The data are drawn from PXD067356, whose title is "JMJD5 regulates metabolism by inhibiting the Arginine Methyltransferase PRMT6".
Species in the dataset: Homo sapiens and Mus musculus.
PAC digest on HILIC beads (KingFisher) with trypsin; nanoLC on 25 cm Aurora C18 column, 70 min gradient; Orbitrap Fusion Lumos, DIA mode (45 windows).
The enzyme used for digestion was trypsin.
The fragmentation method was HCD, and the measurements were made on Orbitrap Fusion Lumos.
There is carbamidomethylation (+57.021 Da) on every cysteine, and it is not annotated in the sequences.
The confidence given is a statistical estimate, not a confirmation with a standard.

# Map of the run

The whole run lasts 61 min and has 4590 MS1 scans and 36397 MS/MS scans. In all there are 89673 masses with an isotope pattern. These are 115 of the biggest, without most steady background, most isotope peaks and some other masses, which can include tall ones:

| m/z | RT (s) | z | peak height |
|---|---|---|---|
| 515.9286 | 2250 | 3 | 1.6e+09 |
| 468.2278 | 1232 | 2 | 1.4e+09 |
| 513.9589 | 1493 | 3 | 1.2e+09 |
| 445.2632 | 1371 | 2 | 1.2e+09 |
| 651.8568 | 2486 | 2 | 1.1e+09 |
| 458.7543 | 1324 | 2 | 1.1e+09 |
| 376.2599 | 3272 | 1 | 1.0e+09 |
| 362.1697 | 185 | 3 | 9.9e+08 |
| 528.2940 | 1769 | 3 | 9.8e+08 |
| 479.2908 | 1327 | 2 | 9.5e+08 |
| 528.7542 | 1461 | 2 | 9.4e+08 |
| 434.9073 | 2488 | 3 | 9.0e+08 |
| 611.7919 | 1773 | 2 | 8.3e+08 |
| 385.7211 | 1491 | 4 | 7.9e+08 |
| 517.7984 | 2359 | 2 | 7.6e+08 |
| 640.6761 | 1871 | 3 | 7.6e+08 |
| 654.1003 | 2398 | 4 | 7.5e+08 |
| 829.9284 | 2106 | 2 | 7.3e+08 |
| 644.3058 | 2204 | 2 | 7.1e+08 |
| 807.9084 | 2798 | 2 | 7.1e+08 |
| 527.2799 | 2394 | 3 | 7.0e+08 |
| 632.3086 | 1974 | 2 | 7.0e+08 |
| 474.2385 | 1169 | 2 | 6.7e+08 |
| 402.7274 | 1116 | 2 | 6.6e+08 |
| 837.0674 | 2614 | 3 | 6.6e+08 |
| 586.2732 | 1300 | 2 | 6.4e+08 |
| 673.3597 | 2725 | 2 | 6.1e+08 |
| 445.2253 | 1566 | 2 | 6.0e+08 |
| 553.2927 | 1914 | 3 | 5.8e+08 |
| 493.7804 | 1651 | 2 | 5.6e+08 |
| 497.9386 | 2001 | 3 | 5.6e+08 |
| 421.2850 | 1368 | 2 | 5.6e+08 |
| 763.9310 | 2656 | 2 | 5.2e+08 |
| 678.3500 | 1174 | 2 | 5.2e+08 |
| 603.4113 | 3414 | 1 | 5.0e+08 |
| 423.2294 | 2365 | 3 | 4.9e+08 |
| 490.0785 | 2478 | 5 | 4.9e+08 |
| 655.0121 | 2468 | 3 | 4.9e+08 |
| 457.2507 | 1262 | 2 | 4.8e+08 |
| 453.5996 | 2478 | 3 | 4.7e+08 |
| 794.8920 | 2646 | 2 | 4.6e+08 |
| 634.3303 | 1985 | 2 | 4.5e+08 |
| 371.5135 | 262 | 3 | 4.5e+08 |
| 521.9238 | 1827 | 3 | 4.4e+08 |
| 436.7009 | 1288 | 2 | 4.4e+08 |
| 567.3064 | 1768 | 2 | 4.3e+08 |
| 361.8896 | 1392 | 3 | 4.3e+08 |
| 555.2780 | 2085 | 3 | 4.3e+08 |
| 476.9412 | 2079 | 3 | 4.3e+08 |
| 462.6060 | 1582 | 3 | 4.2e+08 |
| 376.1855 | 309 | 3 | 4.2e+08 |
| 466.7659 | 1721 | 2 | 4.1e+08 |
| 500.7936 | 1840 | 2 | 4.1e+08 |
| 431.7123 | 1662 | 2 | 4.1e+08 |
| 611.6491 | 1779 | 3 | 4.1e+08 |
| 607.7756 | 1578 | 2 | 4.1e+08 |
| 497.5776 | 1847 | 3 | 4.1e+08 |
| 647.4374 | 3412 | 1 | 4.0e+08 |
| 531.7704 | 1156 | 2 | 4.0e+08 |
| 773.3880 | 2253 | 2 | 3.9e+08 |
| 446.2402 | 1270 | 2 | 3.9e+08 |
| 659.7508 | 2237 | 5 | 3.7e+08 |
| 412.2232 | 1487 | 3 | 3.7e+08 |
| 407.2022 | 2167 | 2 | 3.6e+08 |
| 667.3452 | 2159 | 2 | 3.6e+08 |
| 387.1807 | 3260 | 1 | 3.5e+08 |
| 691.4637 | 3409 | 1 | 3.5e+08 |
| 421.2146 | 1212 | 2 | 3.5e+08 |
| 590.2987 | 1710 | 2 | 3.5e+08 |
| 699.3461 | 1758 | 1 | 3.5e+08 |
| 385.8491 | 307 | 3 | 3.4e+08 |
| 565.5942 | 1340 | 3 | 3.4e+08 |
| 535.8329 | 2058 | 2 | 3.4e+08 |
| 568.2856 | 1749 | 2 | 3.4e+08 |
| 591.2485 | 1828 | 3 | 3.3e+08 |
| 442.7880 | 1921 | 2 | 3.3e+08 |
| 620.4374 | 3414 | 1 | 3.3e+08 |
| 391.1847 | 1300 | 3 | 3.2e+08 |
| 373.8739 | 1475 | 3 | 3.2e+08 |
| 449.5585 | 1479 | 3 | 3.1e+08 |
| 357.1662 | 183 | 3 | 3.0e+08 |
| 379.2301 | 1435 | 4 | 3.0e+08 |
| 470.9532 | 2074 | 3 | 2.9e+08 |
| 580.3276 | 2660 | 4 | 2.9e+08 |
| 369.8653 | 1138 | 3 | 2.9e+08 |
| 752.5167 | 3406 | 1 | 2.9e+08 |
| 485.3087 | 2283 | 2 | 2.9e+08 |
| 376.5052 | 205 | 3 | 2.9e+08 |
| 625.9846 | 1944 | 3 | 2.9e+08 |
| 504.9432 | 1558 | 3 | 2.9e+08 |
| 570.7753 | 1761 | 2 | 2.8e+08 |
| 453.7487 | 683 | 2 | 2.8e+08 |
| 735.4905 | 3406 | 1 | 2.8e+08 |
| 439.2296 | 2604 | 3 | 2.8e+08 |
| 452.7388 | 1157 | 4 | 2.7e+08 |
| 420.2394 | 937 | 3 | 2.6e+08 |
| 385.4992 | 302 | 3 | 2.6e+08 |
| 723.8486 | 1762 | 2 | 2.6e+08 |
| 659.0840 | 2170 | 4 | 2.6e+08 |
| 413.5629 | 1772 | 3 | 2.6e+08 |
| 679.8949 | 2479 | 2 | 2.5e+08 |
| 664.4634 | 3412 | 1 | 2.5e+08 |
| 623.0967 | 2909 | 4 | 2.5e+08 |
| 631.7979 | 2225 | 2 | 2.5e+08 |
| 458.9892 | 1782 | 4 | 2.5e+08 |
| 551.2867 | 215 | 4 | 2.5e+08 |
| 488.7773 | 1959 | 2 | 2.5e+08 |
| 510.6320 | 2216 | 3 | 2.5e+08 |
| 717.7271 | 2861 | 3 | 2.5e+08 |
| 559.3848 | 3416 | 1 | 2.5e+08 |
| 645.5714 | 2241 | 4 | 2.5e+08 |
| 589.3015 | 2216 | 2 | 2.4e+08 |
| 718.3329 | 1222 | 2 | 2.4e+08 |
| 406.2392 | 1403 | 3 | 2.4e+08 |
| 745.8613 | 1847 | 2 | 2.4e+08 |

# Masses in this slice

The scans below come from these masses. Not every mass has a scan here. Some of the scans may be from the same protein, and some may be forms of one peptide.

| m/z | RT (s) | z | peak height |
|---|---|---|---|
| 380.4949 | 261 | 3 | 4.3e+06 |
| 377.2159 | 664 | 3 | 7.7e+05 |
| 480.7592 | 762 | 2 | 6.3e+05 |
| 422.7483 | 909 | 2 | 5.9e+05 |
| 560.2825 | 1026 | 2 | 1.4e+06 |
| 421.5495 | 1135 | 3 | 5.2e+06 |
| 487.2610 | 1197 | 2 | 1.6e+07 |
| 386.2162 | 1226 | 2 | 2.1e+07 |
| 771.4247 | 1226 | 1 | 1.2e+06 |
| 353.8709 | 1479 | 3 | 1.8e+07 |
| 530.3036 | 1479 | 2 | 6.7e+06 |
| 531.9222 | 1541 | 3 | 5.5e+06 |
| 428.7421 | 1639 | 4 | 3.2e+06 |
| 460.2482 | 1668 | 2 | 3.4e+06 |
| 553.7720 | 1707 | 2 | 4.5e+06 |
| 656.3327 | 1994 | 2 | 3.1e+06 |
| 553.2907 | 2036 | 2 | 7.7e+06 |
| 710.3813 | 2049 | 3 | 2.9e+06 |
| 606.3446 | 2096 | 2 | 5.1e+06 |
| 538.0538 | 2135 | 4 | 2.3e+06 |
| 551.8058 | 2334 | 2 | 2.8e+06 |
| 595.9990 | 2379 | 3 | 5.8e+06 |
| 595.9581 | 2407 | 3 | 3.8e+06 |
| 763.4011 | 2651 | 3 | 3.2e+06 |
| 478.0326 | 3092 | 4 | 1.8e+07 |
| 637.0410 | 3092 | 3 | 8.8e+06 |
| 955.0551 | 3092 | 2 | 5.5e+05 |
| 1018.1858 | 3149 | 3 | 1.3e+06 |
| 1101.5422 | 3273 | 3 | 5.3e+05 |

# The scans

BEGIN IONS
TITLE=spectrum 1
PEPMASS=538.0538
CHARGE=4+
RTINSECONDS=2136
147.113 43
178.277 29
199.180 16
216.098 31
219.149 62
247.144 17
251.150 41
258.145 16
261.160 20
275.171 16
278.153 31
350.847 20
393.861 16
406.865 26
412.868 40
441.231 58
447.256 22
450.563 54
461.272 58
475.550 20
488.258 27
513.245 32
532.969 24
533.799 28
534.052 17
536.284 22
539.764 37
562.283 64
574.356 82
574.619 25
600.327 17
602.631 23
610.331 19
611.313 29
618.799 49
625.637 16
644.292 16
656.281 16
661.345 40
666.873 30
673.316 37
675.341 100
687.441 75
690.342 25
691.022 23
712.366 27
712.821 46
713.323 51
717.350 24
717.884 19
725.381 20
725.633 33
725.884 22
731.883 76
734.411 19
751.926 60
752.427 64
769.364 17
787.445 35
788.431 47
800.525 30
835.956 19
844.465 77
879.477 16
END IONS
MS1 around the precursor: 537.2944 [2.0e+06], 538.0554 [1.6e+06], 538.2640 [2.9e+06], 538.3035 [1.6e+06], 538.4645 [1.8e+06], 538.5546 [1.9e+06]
Leading candidate: ERCRIEPHTGLLLLSVQK
Estimated probability: 0.99
Alternative assignments: -
Marked peaks:
y1: 147.113
y2-17: 258.145
y2: 275.171
b9^3: 393.861
b10^3: 412.868
b11^3: 450.563
y4: 461.272
b12^3: 488.258
prec-17^4: 533.799
prec-17^4 iso1: 534.052
b8^2: 539.764
y5: 574.356
b10^2: 618.799
b11^2: 675.341
y6: 687.441
b12^2: 731.883
b13^2: 788.431
y7: 800.525
b14-18^2: 835.956
b15-18^2: 879.477

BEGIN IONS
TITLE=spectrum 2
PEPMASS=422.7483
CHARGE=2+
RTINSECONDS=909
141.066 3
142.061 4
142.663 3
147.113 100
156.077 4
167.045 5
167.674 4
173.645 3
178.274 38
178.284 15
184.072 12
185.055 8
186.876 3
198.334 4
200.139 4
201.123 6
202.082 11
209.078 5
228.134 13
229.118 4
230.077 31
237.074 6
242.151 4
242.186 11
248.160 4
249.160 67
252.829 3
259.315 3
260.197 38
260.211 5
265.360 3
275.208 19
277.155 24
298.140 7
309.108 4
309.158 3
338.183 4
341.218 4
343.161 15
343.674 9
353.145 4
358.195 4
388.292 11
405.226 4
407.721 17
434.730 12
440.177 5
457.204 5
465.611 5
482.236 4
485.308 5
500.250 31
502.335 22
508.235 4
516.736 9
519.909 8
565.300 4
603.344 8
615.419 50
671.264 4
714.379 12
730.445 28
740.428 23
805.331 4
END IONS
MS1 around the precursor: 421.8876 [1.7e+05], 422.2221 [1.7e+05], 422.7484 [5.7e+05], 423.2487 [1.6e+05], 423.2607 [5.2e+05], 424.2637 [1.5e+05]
Leading candidate: NDLNLKK
Estimated probability: 0.99
Alternative assignments: -
Marked peaks:
y1: 147.113
a2: 202.082
b2: 230.077
y2: 275.208
LNL internal: 341.218
b3: 343.161
y3: 388.292
b4-17: 440.177
b4: 457.204
y4-17: 485.308
y4: 502.335
y5: 615.419
y6: 730.445

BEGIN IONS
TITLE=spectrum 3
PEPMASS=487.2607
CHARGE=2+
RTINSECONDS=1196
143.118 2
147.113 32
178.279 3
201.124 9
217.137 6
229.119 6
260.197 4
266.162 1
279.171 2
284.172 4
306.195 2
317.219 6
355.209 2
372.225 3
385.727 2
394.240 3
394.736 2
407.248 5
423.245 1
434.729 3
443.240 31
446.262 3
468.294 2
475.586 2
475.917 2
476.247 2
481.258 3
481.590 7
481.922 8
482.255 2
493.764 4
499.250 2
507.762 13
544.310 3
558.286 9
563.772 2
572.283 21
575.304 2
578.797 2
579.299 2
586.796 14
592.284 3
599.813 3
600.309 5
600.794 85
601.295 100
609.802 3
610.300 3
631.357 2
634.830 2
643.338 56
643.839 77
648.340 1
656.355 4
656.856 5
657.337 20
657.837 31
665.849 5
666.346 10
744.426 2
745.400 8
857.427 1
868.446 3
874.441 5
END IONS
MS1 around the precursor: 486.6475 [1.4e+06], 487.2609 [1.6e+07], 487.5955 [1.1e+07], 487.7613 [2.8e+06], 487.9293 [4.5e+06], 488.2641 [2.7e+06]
Leading candidate: VENYLAHK
Estimated probability: 0.99
Alternative assignments: -
Marked peaks:
y1: 147.113
a2: 201.124
b2: 229.119
y2-18: 266.162
y2: 284.172
y3: 355.209
y4: 468.294
b5-18: 601.295
y5: 631.357
y6: 745.400
y7: 874.441

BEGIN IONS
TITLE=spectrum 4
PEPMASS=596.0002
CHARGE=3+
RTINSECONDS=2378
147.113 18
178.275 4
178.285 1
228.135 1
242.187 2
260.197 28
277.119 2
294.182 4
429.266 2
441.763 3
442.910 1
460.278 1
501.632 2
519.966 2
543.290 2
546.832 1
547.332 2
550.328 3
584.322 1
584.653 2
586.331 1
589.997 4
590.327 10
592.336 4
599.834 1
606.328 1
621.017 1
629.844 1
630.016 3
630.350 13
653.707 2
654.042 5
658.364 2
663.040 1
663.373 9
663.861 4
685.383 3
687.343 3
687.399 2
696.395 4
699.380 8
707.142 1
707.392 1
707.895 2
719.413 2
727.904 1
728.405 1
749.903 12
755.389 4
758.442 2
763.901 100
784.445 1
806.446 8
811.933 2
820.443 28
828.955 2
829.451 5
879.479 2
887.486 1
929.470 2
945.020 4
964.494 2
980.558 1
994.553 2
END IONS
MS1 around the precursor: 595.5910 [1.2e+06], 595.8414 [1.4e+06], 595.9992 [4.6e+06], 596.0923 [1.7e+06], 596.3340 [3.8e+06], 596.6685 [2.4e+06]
Leading candidate: NSLRSEIERLQAEIK
Estimated probability: 0.99
Alternative assignments: -
Marked peaks:
y1: 147.113
y2-18: 242.187
y2: 260.197
y7^2: 429.266
y4: 460.278
b9^2: 543.290
y9^2: 550.328
prec-18^3: 589.997
prec-17^3: 590.327
b10^2: 599.834
y11^2: 658.364
b11^2: 663.861
b6: 687.343
b12^2: 699.380
y12-17^2: 727.904
y12-17^2 iso1: 728.405
b13-17^2: 755.389
b13^2: 763.901
y13-17^2: 784.445
b14-17^2: 811.933
b14^2: 820.443
b8: 929.470

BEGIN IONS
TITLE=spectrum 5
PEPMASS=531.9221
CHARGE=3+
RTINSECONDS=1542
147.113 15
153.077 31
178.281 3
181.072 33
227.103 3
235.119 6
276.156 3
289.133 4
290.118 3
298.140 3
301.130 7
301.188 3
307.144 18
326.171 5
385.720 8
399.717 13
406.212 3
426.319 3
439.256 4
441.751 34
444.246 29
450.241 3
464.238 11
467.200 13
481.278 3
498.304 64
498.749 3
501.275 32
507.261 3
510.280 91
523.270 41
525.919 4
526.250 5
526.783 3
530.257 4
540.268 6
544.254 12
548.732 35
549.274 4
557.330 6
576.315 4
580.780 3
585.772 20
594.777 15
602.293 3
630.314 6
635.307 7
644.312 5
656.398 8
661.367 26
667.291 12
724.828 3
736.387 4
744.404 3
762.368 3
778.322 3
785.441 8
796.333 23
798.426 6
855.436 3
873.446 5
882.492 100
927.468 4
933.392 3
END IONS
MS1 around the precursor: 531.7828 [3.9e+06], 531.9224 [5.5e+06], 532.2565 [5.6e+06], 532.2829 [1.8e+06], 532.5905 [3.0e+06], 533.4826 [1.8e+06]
Leading candidate: RLLDYHECTVCK
Estimated probability: 0.99
Alternative assignments: -
Marked peaks:
y1: 147.113
y2-18: 289.133
y2-17: 290.118
y2: 307.144
b6^2: 399.717
y3: 406.212
b7^2: 464.238
y7^2: 467.200
b4-17: 481.278
b4: 498.304
y4: 507.261
prec-18^3: 525.919
prec-17^3: 526.250
b8^2: 544.254
y8^2: 548.732
b9-18^2: 585.772
b9^2: 594.777
b10-18^2: 635.307
b10^2: 644.312
b5: 661.367
y5: 667.291
y6-18: 778.322
y6: 796.333
b6: 798.426
b7: 927.468
y7: 933.392

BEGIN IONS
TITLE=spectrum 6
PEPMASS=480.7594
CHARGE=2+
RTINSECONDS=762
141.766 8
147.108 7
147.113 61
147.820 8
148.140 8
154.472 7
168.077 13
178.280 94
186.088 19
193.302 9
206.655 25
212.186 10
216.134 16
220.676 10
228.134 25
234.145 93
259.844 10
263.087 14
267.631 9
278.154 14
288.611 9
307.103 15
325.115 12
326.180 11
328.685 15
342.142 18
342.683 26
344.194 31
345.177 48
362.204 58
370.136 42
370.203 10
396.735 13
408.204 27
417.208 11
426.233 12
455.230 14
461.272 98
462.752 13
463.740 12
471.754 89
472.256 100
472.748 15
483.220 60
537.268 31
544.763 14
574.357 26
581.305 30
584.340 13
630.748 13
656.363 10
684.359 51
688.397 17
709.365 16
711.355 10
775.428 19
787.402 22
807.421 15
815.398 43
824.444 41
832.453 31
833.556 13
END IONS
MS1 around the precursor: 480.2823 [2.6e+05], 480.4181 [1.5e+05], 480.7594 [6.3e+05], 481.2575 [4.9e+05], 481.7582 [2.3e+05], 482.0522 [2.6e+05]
Leading candidate: QGSNLVQSK
Estimated probability: 0.99
Alternative assignments: -
Marked peaks:
y1: 147.113
b2-18: 168.077
b2: 186.088
y2-18: 216.134
NL internal: 228.134
y2: 234.145
y3-18: 344.194
y3-17: 345.177
y3: 362.204
b4-17: 370.136
y4: 461.272
prec-18^2: 471.754
prec-18^2 iso1: 472.256
b5-17: 483.220
y5: 574.357
b6-18: 581.305
y6: 688.397
b7-18: 709.365
y7: 775.428
y8: 832.453

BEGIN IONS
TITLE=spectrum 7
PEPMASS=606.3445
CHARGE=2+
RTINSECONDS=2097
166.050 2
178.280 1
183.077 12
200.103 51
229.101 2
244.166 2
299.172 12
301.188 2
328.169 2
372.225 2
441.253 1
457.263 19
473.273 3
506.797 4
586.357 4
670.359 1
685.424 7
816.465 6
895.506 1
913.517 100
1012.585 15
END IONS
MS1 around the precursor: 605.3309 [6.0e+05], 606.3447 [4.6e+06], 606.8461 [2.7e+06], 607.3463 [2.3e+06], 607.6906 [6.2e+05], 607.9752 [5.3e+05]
Leading candidate: AQVPMVLTAGPK
Estimated probability: 0.99
Alternative assignments: -
Marked peaks:
b2-17: 183.077
b2: 200.103
PM internal: 229.101
y2: 244.166
b3: 299.172
y3: 301.188
VPM internal: 328.169
y4: 372.225
PMVL internal: 441.253
y9^2: 457.263
y5: 473.273
y10^2: 506.797
y6: 586.357
y7: 685.424
y8: 816.465
y9-18: 895.506
y9: 913.517
y10: 1012.585

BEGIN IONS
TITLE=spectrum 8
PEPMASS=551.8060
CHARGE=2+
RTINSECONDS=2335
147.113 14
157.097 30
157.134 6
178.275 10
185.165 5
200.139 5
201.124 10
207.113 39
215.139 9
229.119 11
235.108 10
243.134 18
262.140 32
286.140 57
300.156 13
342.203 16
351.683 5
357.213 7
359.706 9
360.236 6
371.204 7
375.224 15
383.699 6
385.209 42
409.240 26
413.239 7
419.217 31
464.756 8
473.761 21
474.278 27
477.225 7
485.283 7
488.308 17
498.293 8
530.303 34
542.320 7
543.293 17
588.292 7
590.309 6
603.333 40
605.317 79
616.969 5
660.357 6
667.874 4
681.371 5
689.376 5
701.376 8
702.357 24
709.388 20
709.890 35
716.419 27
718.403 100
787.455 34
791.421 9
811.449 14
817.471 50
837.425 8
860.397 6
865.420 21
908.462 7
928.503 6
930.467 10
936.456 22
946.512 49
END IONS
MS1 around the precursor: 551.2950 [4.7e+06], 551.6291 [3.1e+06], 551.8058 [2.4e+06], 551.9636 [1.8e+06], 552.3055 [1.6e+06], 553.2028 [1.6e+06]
Leading candidate: (carb)-IEVLMNGRK
Estimated probability: 0.90
Alternative assignments: -
Marked peaks:
y1: 147.113
b1: 157.097
EV-28 internal: 201.124
EV internal: 229.119
b2: 286.140
EVL internal: 342.203
a3: 357.213
y6^2: 359.706
y3: 360.236
b3: 385.209
y7^2: 409.240
y8-18^2: 464.756
y8^2: 473.761
y4: 474.278
b4: 498.293
prec-17^2: 543.293
y5-17: 588.292
y5: 605.317
y6-17: 701.376
y6: 718.403
y7: 817.471
y8-18: 928.503
y8: 946.512

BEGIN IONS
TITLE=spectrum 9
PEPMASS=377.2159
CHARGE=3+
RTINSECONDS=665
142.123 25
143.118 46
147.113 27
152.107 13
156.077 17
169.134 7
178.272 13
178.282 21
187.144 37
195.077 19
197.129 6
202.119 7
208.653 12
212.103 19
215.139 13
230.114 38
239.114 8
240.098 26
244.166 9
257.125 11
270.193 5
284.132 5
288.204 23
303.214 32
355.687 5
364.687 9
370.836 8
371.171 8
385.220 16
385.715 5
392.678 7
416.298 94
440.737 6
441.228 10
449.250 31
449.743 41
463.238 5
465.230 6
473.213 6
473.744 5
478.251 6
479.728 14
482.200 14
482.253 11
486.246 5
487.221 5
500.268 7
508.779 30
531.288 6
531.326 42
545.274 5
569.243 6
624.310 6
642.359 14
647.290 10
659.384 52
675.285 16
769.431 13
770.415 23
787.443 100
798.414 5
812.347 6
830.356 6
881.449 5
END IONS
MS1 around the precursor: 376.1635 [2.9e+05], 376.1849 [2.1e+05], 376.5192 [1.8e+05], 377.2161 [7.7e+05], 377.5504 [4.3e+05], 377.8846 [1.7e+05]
Leading candidate: LTQQQDIRK
Estimated probability: 0.99
Alternative assignments: -
Marked peaks:
y1: 147.113
a2: 187.144
b2-18: 197.129
TQ-28 internal: 202.119
y3^2: 208.653
TQ-18 internal: 212.103
b2: 215.139
TQ internal: 230.114
QQ internal: 257.125
IR internal: 270.193
y2: 303.214
y6-18^2: 385.220
y6-17^2: 385.715
y3: 416.298
y7-18^2: 449.250
y7-17^2: 449.743
y8-17^2: 500.268
y8^2: 508.779
y4: 531.326
y5-17: 642.359
y5: 659.384
y6-18: 769.431
y6-17: 770.415
y6: 787.443

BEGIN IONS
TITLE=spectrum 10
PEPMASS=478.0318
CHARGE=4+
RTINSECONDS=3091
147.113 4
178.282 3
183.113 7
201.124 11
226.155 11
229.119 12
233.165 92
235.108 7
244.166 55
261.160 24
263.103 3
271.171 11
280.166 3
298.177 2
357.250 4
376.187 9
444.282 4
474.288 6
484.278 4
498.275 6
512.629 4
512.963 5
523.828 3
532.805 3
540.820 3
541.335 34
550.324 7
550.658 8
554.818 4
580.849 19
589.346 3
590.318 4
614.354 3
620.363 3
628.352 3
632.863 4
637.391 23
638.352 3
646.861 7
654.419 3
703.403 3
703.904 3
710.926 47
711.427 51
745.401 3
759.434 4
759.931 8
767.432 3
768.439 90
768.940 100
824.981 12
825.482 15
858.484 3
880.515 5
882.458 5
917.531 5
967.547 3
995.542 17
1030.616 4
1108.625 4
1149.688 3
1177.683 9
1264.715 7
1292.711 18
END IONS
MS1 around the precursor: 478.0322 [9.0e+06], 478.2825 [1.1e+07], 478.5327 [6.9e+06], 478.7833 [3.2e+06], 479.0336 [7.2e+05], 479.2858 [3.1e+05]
Leading candidate: LFLDFLNVRHLPSLPK
Estimated probability: 0.99
Alternative assignments: -
Marked peaks:
y1: 147.113
SL-18 internal: 183.113
SL internal: 201.124
y2-18: 226.155
LD internal: 229.119
a2: 233.165
DF-28 internal: 235.108
y2: 244.166
b2: 261.160
DF internal: 263.103
y5^2: 271.171
LPS-18 internal: 280.166
LPS internal: 298.177
y3: 357.250
FLD internal: 376.187
y4: 444.282
y13^3: 512.629
y13^3 iso1: 512.963
y9^2: 523.828
y5: 541.335
y14^3: 550.324
y14^3 iso1: 550.658
y10^2: 580.849
b10^2: 628.352
y11^2: 637.391
y6: 654.419
y12^2: 710.926
y12^2 iso1: 711.427
y13-18^2: 759.434
y13-17^2: 759.931
y13^2: 768.439
y13^2 iso1: 768.940
y14^2: 824.981
y14^2 iso1: 825.482

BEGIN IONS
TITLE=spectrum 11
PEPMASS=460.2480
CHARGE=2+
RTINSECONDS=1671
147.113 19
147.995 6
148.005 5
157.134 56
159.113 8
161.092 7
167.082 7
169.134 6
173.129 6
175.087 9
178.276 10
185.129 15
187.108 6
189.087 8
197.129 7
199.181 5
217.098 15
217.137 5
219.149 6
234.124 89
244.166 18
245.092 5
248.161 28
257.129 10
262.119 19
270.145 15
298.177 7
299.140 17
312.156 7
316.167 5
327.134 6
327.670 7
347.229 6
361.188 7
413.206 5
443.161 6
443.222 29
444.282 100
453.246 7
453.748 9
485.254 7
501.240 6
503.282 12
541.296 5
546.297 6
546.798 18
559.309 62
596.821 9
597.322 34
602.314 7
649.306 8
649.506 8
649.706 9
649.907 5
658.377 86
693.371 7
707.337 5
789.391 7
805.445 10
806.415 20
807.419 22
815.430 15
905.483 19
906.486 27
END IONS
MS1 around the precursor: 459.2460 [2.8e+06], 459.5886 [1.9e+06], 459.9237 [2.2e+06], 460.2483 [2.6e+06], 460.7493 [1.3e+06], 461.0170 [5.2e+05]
Leading candidate: NFVDPVTK
Estimated probability: 0.99
Alternative assignments: -
Marked peaks:
y1: 147.113
PV-28 internal: 169.134
PV internal: 197.129
a2: 234.124
b2-17: 245.092
y2: 248.161
b2: 262.119
PVT internal: 298.177
VDP internal: 312.156
y3: 347.229
b3: 361.188
DPVT internal: 413.206
y4: 444.282
y5-18: 541.296
y5: 559.309
y6: 658.377
y7: 805.445

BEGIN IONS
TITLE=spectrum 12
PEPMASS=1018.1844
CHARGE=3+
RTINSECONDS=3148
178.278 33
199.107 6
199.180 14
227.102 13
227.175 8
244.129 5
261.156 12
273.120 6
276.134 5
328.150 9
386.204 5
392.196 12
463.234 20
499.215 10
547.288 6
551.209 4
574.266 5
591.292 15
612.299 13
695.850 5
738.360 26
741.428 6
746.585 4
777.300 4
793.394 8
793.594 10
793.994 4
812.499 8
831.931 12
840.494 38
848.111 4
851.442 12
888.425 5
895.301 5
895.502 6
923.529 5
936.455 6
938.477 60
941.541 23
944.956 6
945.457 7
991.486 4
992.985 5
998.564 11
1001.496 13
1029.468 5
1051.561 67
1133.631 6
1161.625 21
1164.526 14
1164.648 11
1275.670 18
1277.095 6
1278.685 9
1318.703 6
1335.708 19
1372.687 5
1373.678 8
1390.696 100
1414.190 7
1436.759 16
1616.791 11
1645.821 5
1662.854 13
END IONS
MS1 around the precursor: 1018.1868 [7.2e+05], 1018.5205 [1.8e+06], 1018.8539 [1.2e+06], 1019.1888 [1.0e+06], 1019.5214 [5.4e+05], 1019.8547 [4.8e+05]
Leading candidate: LLSAERAVTGYNDPETGNIISLFQAMNK
Estimated probability: 0.99
Alternative assignments: -
Marked peaks:
PE-28 internal: 199.107
a2: 199.180
PE internal: 227.102
b2: 227.175
y2-17: 244.129
y2: 261.156
TGN internal: 273.120
FQ internal: 276.134
PET internal: 328.150
TGNI internal: 386.204
y3: 392.196
y4: 463.234
PETGN internal: 499.215
y5-17: 574.266
y5: 591.292
PETGNI internal: 612.299
b13^2: 695.850
y6: 738.360
b7: 741.428
a8: 812.499
y15^2: 831.931
b8: 840.494
y7: 851.442
b9-18: 923.529
y8: 938.477
b9: 941.541
b18^2: 944.956
b18^2 iso1: 945.457
b19-17^2: 992.985
b10: 998.564
b19^2: 1001.496
y9: 1051.561
a11: 1133.631
b11: 1161.625
y10: 1164.648
b12: 1275.670
y11: 1278.685
y12: 1335.708
b13-18: 1372.687
b13-17: 1373.678
b13: 1390.696
y13: 1436.759
b15: 1616.791
y15-17: 1645.821
y15: 1662.854

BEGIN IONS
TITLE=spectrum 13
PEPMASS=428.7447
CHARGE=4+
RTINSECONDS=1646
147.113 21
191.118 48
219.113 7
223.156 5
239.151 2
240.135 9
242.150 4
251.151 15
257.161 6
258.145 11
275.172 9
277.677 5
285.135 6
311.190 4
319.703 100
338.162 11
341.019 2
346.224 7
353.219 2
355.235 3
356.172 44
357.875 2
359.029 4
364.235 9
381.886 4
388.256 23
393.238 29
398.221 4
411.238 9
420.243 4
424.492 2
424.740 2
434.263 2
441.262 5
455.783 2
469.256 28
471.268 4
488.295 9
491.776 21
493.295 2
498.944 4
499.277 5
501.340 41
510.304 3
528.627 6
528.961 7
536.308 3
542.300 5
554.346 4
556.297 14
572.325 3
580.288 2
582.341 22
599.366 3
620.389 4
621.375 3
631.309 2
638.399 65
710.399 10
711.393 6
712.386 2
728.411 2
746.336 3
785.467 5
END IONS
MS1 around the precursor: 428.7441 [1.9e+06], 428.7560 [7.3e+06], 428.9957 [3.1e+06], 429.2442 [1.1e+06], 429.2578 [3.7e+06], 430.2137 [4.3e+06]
Leading candidate: ARLQRLEDELNRAK
Estimated probability: 0.90
Alternative assignments: -
Marked peaks:
y1: 147.113
prec-17^4: 424.492
prec-17^4 iso1: 424.740
b7^2: 434.263
y4-17: 471.268
y4: 488.295
b8^2: 491.776
b12^3: 498.944
b12^3 iso1: 499.277
b9^2: 556.297
Likely also present: AFHLLQK, 2+, precursor 428.76. Ions: b2 219.113, y2 275.172, b3 356.172, y3 388.256, b4 469.256, y4 501.340, b5 582.341, y5 638.399, b6 710.399, y6 785.467

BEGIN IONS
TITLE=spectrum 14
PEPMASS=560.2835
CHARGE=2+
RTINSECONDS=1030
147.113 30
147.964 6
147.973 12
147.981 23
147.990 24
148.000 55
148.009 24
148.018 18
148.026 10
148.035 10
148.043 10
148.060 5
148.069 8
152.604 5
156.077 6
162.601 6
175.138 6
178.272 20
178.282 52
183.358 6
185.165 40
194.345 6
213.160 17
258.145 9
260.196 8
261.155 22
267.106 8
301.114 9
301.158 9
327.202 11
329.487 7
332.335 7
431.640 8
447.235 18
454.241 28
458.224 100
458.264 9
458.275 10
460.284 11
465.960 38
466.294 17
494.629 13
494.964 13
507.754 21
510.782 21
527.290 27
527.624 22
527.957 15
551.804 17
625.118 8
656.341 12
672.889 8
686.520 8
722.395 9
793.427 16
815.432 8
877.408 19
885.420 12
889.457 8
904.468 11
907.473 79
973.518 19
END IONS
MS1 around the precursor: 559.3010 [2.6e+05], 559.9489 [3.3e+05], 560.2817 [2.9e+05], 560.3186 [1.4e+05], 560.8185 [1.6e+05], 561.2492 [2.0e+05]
Leading candidate: unidentified

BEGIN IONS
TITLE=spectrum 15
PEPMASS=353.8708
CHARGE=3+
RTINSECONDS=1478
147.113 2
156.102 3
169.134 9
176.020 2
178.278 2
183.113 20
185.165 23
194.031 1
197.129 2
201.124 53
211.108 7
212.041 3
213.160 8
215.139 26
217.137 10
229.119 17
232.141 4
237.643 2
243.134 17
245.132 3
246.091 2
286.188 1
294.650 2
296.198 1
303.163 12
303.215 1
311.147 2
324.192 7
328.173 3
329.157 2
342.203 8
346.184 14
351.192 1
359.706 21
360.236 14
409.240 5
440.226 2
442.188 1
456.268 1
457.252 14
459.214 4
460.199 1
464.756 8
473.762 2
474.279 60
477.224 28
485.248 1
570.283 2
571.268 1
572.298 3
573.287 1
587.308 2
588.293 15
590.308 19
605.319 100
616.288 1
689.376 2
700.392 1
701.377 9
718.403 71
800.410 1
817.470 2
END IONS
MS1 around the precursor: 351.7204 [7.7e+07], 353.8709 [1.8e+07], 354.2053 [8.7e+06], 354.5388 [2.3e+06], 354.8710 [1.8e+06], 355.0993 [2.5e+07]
Relative to scan 8, the neutral mass is about 43.01 Da lighter. Recurring here: that scan's y3, y4, y5, y6, y6^2, y7, y7^2 and y8^2. Shifted by that mass: scan 8's b2 to 243.134, b3 to 342.203.
Leading candidate: IEVLMNGRK
Estimated probability: 0.99
Alternative assignments: -
Marked peaks:
y1: 147.113
VL-28 internal: 185.165
EV-28 internal: 201.124
EV-18 internal: 211.108
VL internal: 213.160
a2: 215.139
LM-28 internal: 217.137
EV internal: 229.119
y4^2: 237.643
b2: 243.134
LM internal: 245.132
MN internal: 246.091
y2-17: 286.188
y5-17^2: 294.650
y5^2: 303.163
y2: 303.215
b3-18: 324.192
NGR internal: 328.173
b3: 342.203
y6-17^2: 351.192
y6^2: 359.706
y3: 360.236
y7^2: 409.240
y4-18: 456.268
b8^2: 457.252
MNGR internal: 459.214
y8-18^2: 464.756
y8^2: 473.762
y4: 474.279
y5-17: 588.293
y5: 605.319
y6-17: 701.377
y6: 718.403
y7: 817.470

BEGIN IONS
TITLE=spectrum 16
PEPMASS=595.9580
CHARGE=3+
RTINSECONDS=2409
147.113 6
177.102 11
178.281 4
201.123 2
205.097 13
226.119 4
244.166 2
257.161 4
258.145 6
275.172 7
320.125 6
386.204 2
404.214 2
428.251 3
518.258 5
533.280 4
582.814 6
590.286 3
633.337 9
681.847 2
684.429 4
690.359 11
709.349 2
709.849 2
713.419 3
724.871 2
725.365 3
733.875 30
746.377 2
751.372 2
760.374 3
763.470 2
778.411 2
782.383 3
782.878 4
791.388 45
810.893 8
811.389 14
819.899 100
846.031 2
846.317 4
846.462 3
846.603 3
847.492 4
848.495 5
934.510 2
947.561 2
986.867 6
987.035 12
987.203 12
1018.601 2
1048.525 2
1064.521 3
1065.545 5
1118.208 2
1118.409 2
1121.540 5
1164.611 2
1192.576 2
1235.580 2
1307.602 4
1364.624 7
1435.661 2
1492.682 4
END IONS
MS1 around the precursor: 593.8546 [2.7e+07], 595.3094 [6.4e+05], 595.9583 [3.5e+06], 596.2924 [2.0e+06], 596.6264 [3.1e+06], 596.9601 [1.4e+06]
Leading candidate: FGDSNTVMRFLNEQK
Estimated probability: 0.99
Alternative assignments: -
Marked peaks:
y1: 147.113
a2: 177.102
TV internal: 201.123
b2: 205.097
y2-18: 257.161
y2-17: 258.145
y2: 275.172
b3: 320.125
y3-18: 386.204
y3: 404.214
y4: 518.258
y8^2: 533.280
y9^2: 582.814
prec-17^3: 590.286
y10^2: 633.337
y11-17^2: 681.847
y11^2: 690.359
y12-18^2: 724.871
y12-17^2: 725.365
y12^2: 733.875
y6: 778.411
y13-18^2: 782.383
y13-17^2: 782.878
y13^2: 791.388
y14-18^2: 810.893
y14-18^2 iso1: 811.389
y14^2: 819.899
y7: 934.510
y8-17: 1048.525
y8: 1065.545
y9: 1164.611

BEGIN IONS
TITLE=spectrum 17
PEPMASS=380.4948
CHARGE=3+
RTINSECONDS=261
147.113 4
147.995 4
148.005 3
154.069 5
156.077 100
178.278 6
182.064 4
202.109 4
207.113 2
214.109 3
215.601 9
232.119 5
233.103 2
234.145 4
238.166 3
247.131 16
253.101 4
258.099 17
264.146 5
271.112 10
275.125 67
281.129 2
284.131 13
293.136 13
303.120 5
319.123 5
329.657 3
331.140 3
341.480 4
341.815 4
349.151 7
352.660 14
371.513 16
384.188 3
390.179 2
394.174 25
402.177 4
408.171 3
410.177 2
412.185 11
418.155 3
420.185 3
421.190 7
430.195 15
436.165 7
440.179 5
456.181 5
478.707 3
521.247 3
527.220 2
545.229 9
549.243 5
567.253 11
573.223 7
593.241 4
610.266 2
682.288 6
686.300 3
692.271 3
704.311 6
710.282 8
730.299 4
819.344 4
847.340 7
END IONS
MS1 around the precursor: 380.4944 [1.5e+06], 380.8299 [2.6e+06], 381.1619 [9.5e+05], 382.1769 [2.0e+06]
Leading candidate: unidentified

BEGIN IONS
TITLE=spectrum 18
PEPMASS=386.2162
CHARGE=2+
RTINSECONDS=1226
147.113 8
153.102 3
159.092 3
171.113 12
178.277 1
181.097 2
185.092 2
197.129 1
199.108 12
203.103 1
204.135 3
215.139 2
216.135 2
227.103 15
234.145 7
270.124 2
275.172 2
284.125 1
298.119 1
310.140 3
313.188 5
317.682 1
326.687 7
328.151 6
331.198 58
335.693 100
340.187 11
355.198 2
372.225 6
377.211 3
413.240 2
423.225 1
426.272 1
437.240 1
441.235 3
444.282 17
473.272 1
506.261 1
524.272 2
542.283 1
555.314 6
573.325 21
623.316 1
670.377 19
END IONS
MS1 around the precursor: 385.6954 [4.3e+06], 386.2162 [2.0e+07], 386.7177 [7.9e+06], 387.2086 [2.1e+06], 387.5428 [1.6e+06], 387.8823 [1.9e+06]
Leading candidate: TPEIPSK
Estimated probability: 0.90
Alternative assignments: TPELPSK (0.10)
I/L variants: identical fragment masses.
Marked peaks, assuming the first:
y1: 147.113
a2: 171.113
b2-18: 181.097
PS internal: 185.092
b2: 199.108
y2-18: 216.135
PE internal: 227.103
y2: 234.145
b3-18: 310.140
y3-18: 313.188
y6-18^2: 326.687
b3: 328.151
y3: 331.198
y6^2: 335.693
PEI internal: 340.187
prec-18^2: 377.211
a4: 413.240
b4-18: 423.225
y4-18: 426.272
PEIP internal: 437.240
b4: 441.235
y4: 444.282
PEIPS internal: 524.272
y5-18: 555.314
y5: 573.325
y6: 670.377

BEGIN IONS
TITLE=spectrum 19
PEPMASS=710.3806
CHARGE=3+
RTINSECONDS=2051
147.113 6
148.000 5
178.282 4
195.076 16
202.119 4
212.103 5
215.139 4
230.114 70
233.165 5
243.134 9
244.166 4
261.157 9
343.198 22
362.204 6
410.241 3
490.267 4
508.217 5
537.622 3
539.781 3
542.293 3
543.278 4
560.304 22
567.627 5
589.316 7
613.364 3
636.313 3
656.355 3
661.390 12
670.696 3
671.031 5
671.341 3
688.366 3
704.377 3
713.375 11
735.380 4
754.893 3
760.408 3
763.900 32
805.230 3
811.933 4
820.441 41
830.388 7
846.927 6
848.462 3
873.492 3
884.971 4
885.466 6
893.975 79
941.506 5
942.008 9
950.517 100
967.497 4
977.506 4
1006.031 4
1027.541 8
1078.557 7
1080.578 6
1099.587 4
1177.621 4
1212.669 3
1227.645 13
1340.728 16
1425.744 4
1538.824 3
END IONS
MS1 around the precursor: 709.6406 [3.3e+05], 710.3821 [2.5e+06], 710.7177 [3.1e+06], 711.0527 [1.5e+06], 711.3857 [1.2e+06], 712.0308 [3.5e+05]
Leading candidate: TQLFLTNQRPEIQPTTNK
Estimated probability: 0.99
Alternative assignments: -
Marked peaks:
y1: 147.113
a2: 202.119
b2-18: 212.103
LT internal: 215.139
b2: 230.114
EI internal: 243.134
y2: 261.157
b3: 343.198
y3: 362.204
b4: 490.267
y5-18: 542.293
y5-17: 543.278
y5: 560.304
y11^2: 656.355
y6-17: 671.341
y6: 688.366
prec-18^3: 704.377
y12^2: 713.375
y13-18^2: 754.893
y13^2: 763.900
y14-17^2: 811.933
y14^2: 820.441
y15-18^2: 884.971
y15-17^2: 885.466
y15^2: 893.975
y16-18^2: 941.506
y16-17^2: 942.008
y16^2: 950.517
y17-17^2: 1006.031
y9: 1027.541
y12: 1425.744

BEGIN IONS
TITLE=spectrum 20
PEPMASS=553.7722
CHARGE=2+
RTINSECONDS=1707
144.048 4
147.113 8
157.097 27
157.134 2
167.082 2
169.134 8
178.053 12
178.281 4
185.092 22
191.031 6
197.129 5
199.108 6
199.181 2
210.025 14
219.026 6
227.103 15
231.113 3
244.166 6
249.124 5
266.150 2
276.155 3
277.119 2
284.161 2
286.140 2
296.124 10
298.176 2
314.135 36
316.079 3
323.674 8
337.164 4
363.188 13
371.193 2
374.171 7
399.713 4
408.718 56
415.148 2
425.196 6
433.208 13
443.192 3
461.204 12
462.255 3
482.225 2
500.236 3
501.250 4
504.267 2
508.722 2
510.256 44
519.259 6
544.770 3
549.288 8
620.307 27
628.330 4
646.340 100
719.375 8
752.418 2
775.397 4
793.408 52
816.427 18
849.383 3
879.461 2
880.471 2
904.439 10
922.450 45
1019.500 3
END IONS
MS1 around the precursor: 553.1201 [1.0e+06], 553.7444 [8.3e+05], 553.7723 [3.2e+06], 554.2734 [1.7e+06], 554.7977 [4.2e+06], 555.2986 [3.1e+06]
Leading candidate: SPEFPSVSEK
Estimated probability: 0.99
Alternative assignments: -
Marked peaks:
y1: 147.113
a2: 157.097
b2-18: 167.082
b2: 185.092
PE-28 internal: 199.108
PE internal: 227.103
EF-28 internal: 249.124
PSV-18 internal: 266.150
y2: 276.155
EF internal: 277.119
PSV internal: 284.161
a3: 286.140
b3-18: 296.124
b3: 314.135
y6^2: 323.674
y3: 363.188
PSVS internal: 371.193
PEF internal: 374.171
a4: 433.208
b4-18: 443.192
b4: 461.204
y4: 462.255
PSVSE internal: 500.236
y9-18^2: 501.250
y9^2: 510.256
prec-18^2: 544.770
y5: 549.288
y6-18: 628.330
y6: 646.340
y7-18: 775.397
y7: 793.408
y8-18: 904.439
y8: 922.450
y9: 1019.500

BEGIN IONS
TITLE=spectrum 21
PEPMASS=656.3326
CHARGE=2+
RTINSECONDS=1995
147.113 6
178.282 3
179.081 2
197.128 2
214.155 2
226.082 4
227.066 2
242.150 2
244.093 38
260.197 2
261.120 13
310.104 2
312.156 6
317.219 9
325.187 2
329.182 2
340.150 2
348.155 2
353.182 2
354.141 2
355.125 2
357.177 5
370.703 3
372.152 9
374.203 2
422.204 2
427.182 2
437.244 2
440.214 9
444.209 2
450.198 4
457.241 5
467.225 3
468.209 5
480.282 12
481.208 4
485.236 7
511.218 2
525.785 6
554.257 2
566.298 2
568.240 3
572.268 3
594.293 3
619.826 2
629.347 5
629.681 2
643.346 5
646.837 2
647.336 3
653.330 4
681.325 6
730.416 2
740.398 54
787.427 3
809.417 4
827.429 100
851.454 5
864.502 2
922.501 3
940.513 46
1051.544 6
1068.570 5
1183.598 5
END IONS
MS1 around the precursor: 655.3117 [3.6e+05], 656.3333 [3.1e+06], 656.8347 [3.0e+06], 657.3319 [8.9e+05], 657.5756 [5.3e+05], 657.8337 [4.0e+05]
Leading candidate: GADQLSPYYGIK
Estimated probability: 0.99
Alternative assignments: -
Marked peaks:
y1: 147.113
QL-28 internal: 214.155
b3-18: 226.082
QL internal: 242.150
b3: 244.093
y2: 260.197
y3: 317.219
QLS internal: 329.182
SPY internal: 348.155
b4-18: 354.141
b4-17: 355.125
DQL internal: 357.177
y6^2: 370.703
b4: 372.152
DQLS internal: 444.209
a5: 457.241
b5-18: 467.225
b5-17: 468.209
y4: 480.282
PYYG internal: 481.208
b5: 485.236
SPYY internal: 511.218
y9-18^2: 525.785
b6-18: 554.257
b6: 572.268
PYYGI internal: 594.293
y5: 643.346
y6: 740.398
y7-18: 809.417
y7: 827.429
y8-18: 922.501
y8: 940.513
y9-17: 1051.544
y9: 1068.570
y10: 1183.598

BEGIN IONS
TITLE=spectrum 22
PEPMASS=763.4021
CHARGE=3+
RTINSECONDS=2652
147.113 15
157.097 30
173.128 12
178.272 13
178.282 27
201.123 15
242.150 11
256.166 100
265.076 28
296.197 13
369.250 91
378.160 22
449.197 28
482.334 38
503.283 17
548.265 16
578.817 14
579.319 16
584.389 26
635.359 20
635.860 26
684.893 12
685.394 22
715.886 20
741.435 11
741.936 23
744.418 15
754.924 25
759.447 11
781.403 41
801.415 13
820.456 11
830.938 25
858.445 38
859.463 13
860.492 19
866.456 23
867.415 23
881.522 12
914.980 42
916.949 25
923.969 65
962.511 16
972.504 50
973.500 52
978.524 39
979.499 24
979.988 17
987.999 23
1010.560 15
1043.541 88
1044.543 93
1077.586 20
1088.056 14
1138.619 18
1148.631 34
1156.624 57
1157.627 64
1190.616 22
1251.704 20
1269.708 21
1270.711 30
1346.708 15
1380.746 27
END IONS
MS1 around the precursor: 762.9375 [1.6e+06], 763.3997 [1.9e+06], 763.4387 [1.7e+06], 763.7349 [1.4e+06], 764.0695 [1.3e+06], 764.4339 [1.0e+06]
Leading candidate: LSLQDAVSQGVIDQDMATRLK
Estimated probability: 0.99
Alternative assignments: -
Marked peaks:
y1: 147.113
a2: 173.128
b2: 201.123
b3-18: 296.197
y14^2: 781.403
y15^2: 830.938
y16^2: 866.456
y17^2: 923.969
y8: 962.511
y18^2: 987.999
y19^2: 1044.543
y20^2: 1088.056
y10: 1190.616
y12: 1346.708

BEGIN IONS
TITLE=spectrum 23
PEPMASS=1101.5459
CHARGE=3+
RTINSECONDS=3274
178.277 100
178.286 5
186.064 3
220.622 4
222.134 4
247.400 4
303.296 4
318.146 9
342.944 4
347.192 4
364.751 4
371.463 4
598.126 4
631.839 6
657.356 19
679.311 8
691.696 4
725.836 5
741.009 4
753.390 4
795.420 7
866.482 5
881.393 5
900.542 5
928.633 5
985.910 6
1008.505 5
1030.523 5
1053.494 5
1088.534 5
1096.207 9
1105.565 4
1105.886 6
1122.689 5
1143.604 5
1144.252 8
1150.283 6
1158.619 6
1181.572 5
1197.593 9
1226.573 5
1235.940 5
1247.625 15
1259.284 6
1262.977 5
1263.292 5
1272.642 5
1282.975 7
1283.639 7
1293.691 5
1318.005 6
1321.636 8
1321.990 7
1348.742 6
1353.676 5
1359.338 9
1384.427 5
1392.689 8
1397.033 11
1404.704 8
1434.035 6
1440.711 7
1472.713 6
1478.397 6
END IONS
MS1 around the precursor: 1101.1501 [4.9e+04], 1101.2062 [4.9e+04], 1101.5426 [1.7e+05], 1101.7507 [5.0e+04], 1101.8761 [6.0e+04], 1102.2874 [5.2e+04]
Leading candidate: unknown

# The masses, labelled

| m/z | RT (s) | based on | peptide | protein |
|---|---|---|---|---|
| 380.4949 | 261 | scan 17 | not assigned | - |
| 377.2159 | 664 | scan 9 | LTQQQDIRK | ETAA1 |
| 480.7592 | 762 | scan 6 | QGSNLVQSK | ETAA1 |
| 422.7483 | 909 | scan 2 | NDLNLKK | DSP |
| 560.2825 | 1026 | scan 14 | not assigned | - |
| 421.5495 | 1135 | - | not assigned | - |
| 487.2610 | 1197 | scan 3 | VENYLAHK | ZFPM2 |
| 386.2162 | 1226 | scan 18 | TPEIPSK | SNX24 (or a close relative) |
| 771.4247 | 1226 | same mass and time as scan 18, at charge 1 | TPEIPSK | SNX24 (or a close relative) |
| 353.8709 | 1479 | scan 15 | IEVLMNGRK | SNX24 |
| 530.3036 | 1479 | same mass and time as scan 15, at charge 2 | IEVLMNGRK | SNX24 |
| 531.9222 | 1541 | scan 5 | RLLDYHECTVCK | ZFPM2 |
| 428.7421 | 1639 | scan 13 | ARLQRLEDELNRAK | DSP |
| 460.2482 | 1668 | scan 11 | NFVDPVTK | DSP |
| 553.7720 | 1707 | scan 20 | SPEFPSVSEK | ZFPM2 |
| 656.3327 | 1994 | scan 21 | GADQLSPYYGIK | ZFPM2 |
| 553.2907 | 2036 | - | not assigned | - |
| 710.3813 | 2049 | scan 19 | TQLFLTNQRPEIQPTTNK | ZFPM2 |
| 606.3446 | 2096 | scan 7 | AQVPMVLTAGPK | ZFPM2 |
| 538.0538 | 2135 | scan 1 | ERCRIEPHTGLLLLSVQK | DSP |
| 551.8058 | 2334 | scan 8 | (carb)-IEVLMNGRK | SNX24 |
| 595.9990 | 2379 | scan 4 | NSLRSEIERLQAEIK | DSP |
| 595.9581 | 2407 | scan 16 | FGDSNTVMRFLNEQK | DSP |
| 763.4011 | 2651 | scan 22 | LSLQDAVSQGVIDQDMATRLK | DSP |
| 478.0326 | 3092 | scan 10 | LFLDFLNVRHLPSLPK | SNX24 |
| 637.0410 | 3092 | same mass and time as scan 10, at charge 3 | LFLDFLNVRHLPSLPK | SNX24 |
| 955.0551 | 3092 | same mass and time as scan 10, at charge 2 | LFLDFLNVRHLPSLPK | SNX24 |
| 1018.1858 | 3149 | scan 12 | LLSAERAVTGYNDPETGNIISLFQAMNK | DSP |
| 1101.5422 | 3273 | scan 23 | not assigned | - |

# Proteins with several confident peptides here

- Scans 1, 2, 4, 11, 12, 13, 16 and 22: 8 peptides of Desmoplakin (DSP, P15924). These scans cover residues 816-822, 917-931, 1827-1840, 1893-1907, 2171-2178, 2188-2205, 2329-2356 and 2669-2689 of its 2871 residues.
- Scans 3, 5, 7, 19, 20 and 21: 6 peptides of Zinc finger protein ZFPM2 (ZFPM2, Q8WW38). These scans cover residues 144-155, 445-462, 581-590, 849-860, 866-873 and 977-988 of its 1151 residues.
- Scans 6 and 9: 2 peptides of Ewing's tumor-associated antigen 1 (ETAA1, Q9NY74). These scans cover residues 620-628 and 685-693 of its 926 residues.
- Scans 8, 10, 15 and 18: 3 peptides of Sorting nexin-24 (SNX24, Q9Y343). These scans cover residues 24-32, 55-61 and 95-110 of its 169 residues. 1 of the peptides could also come from a close relative.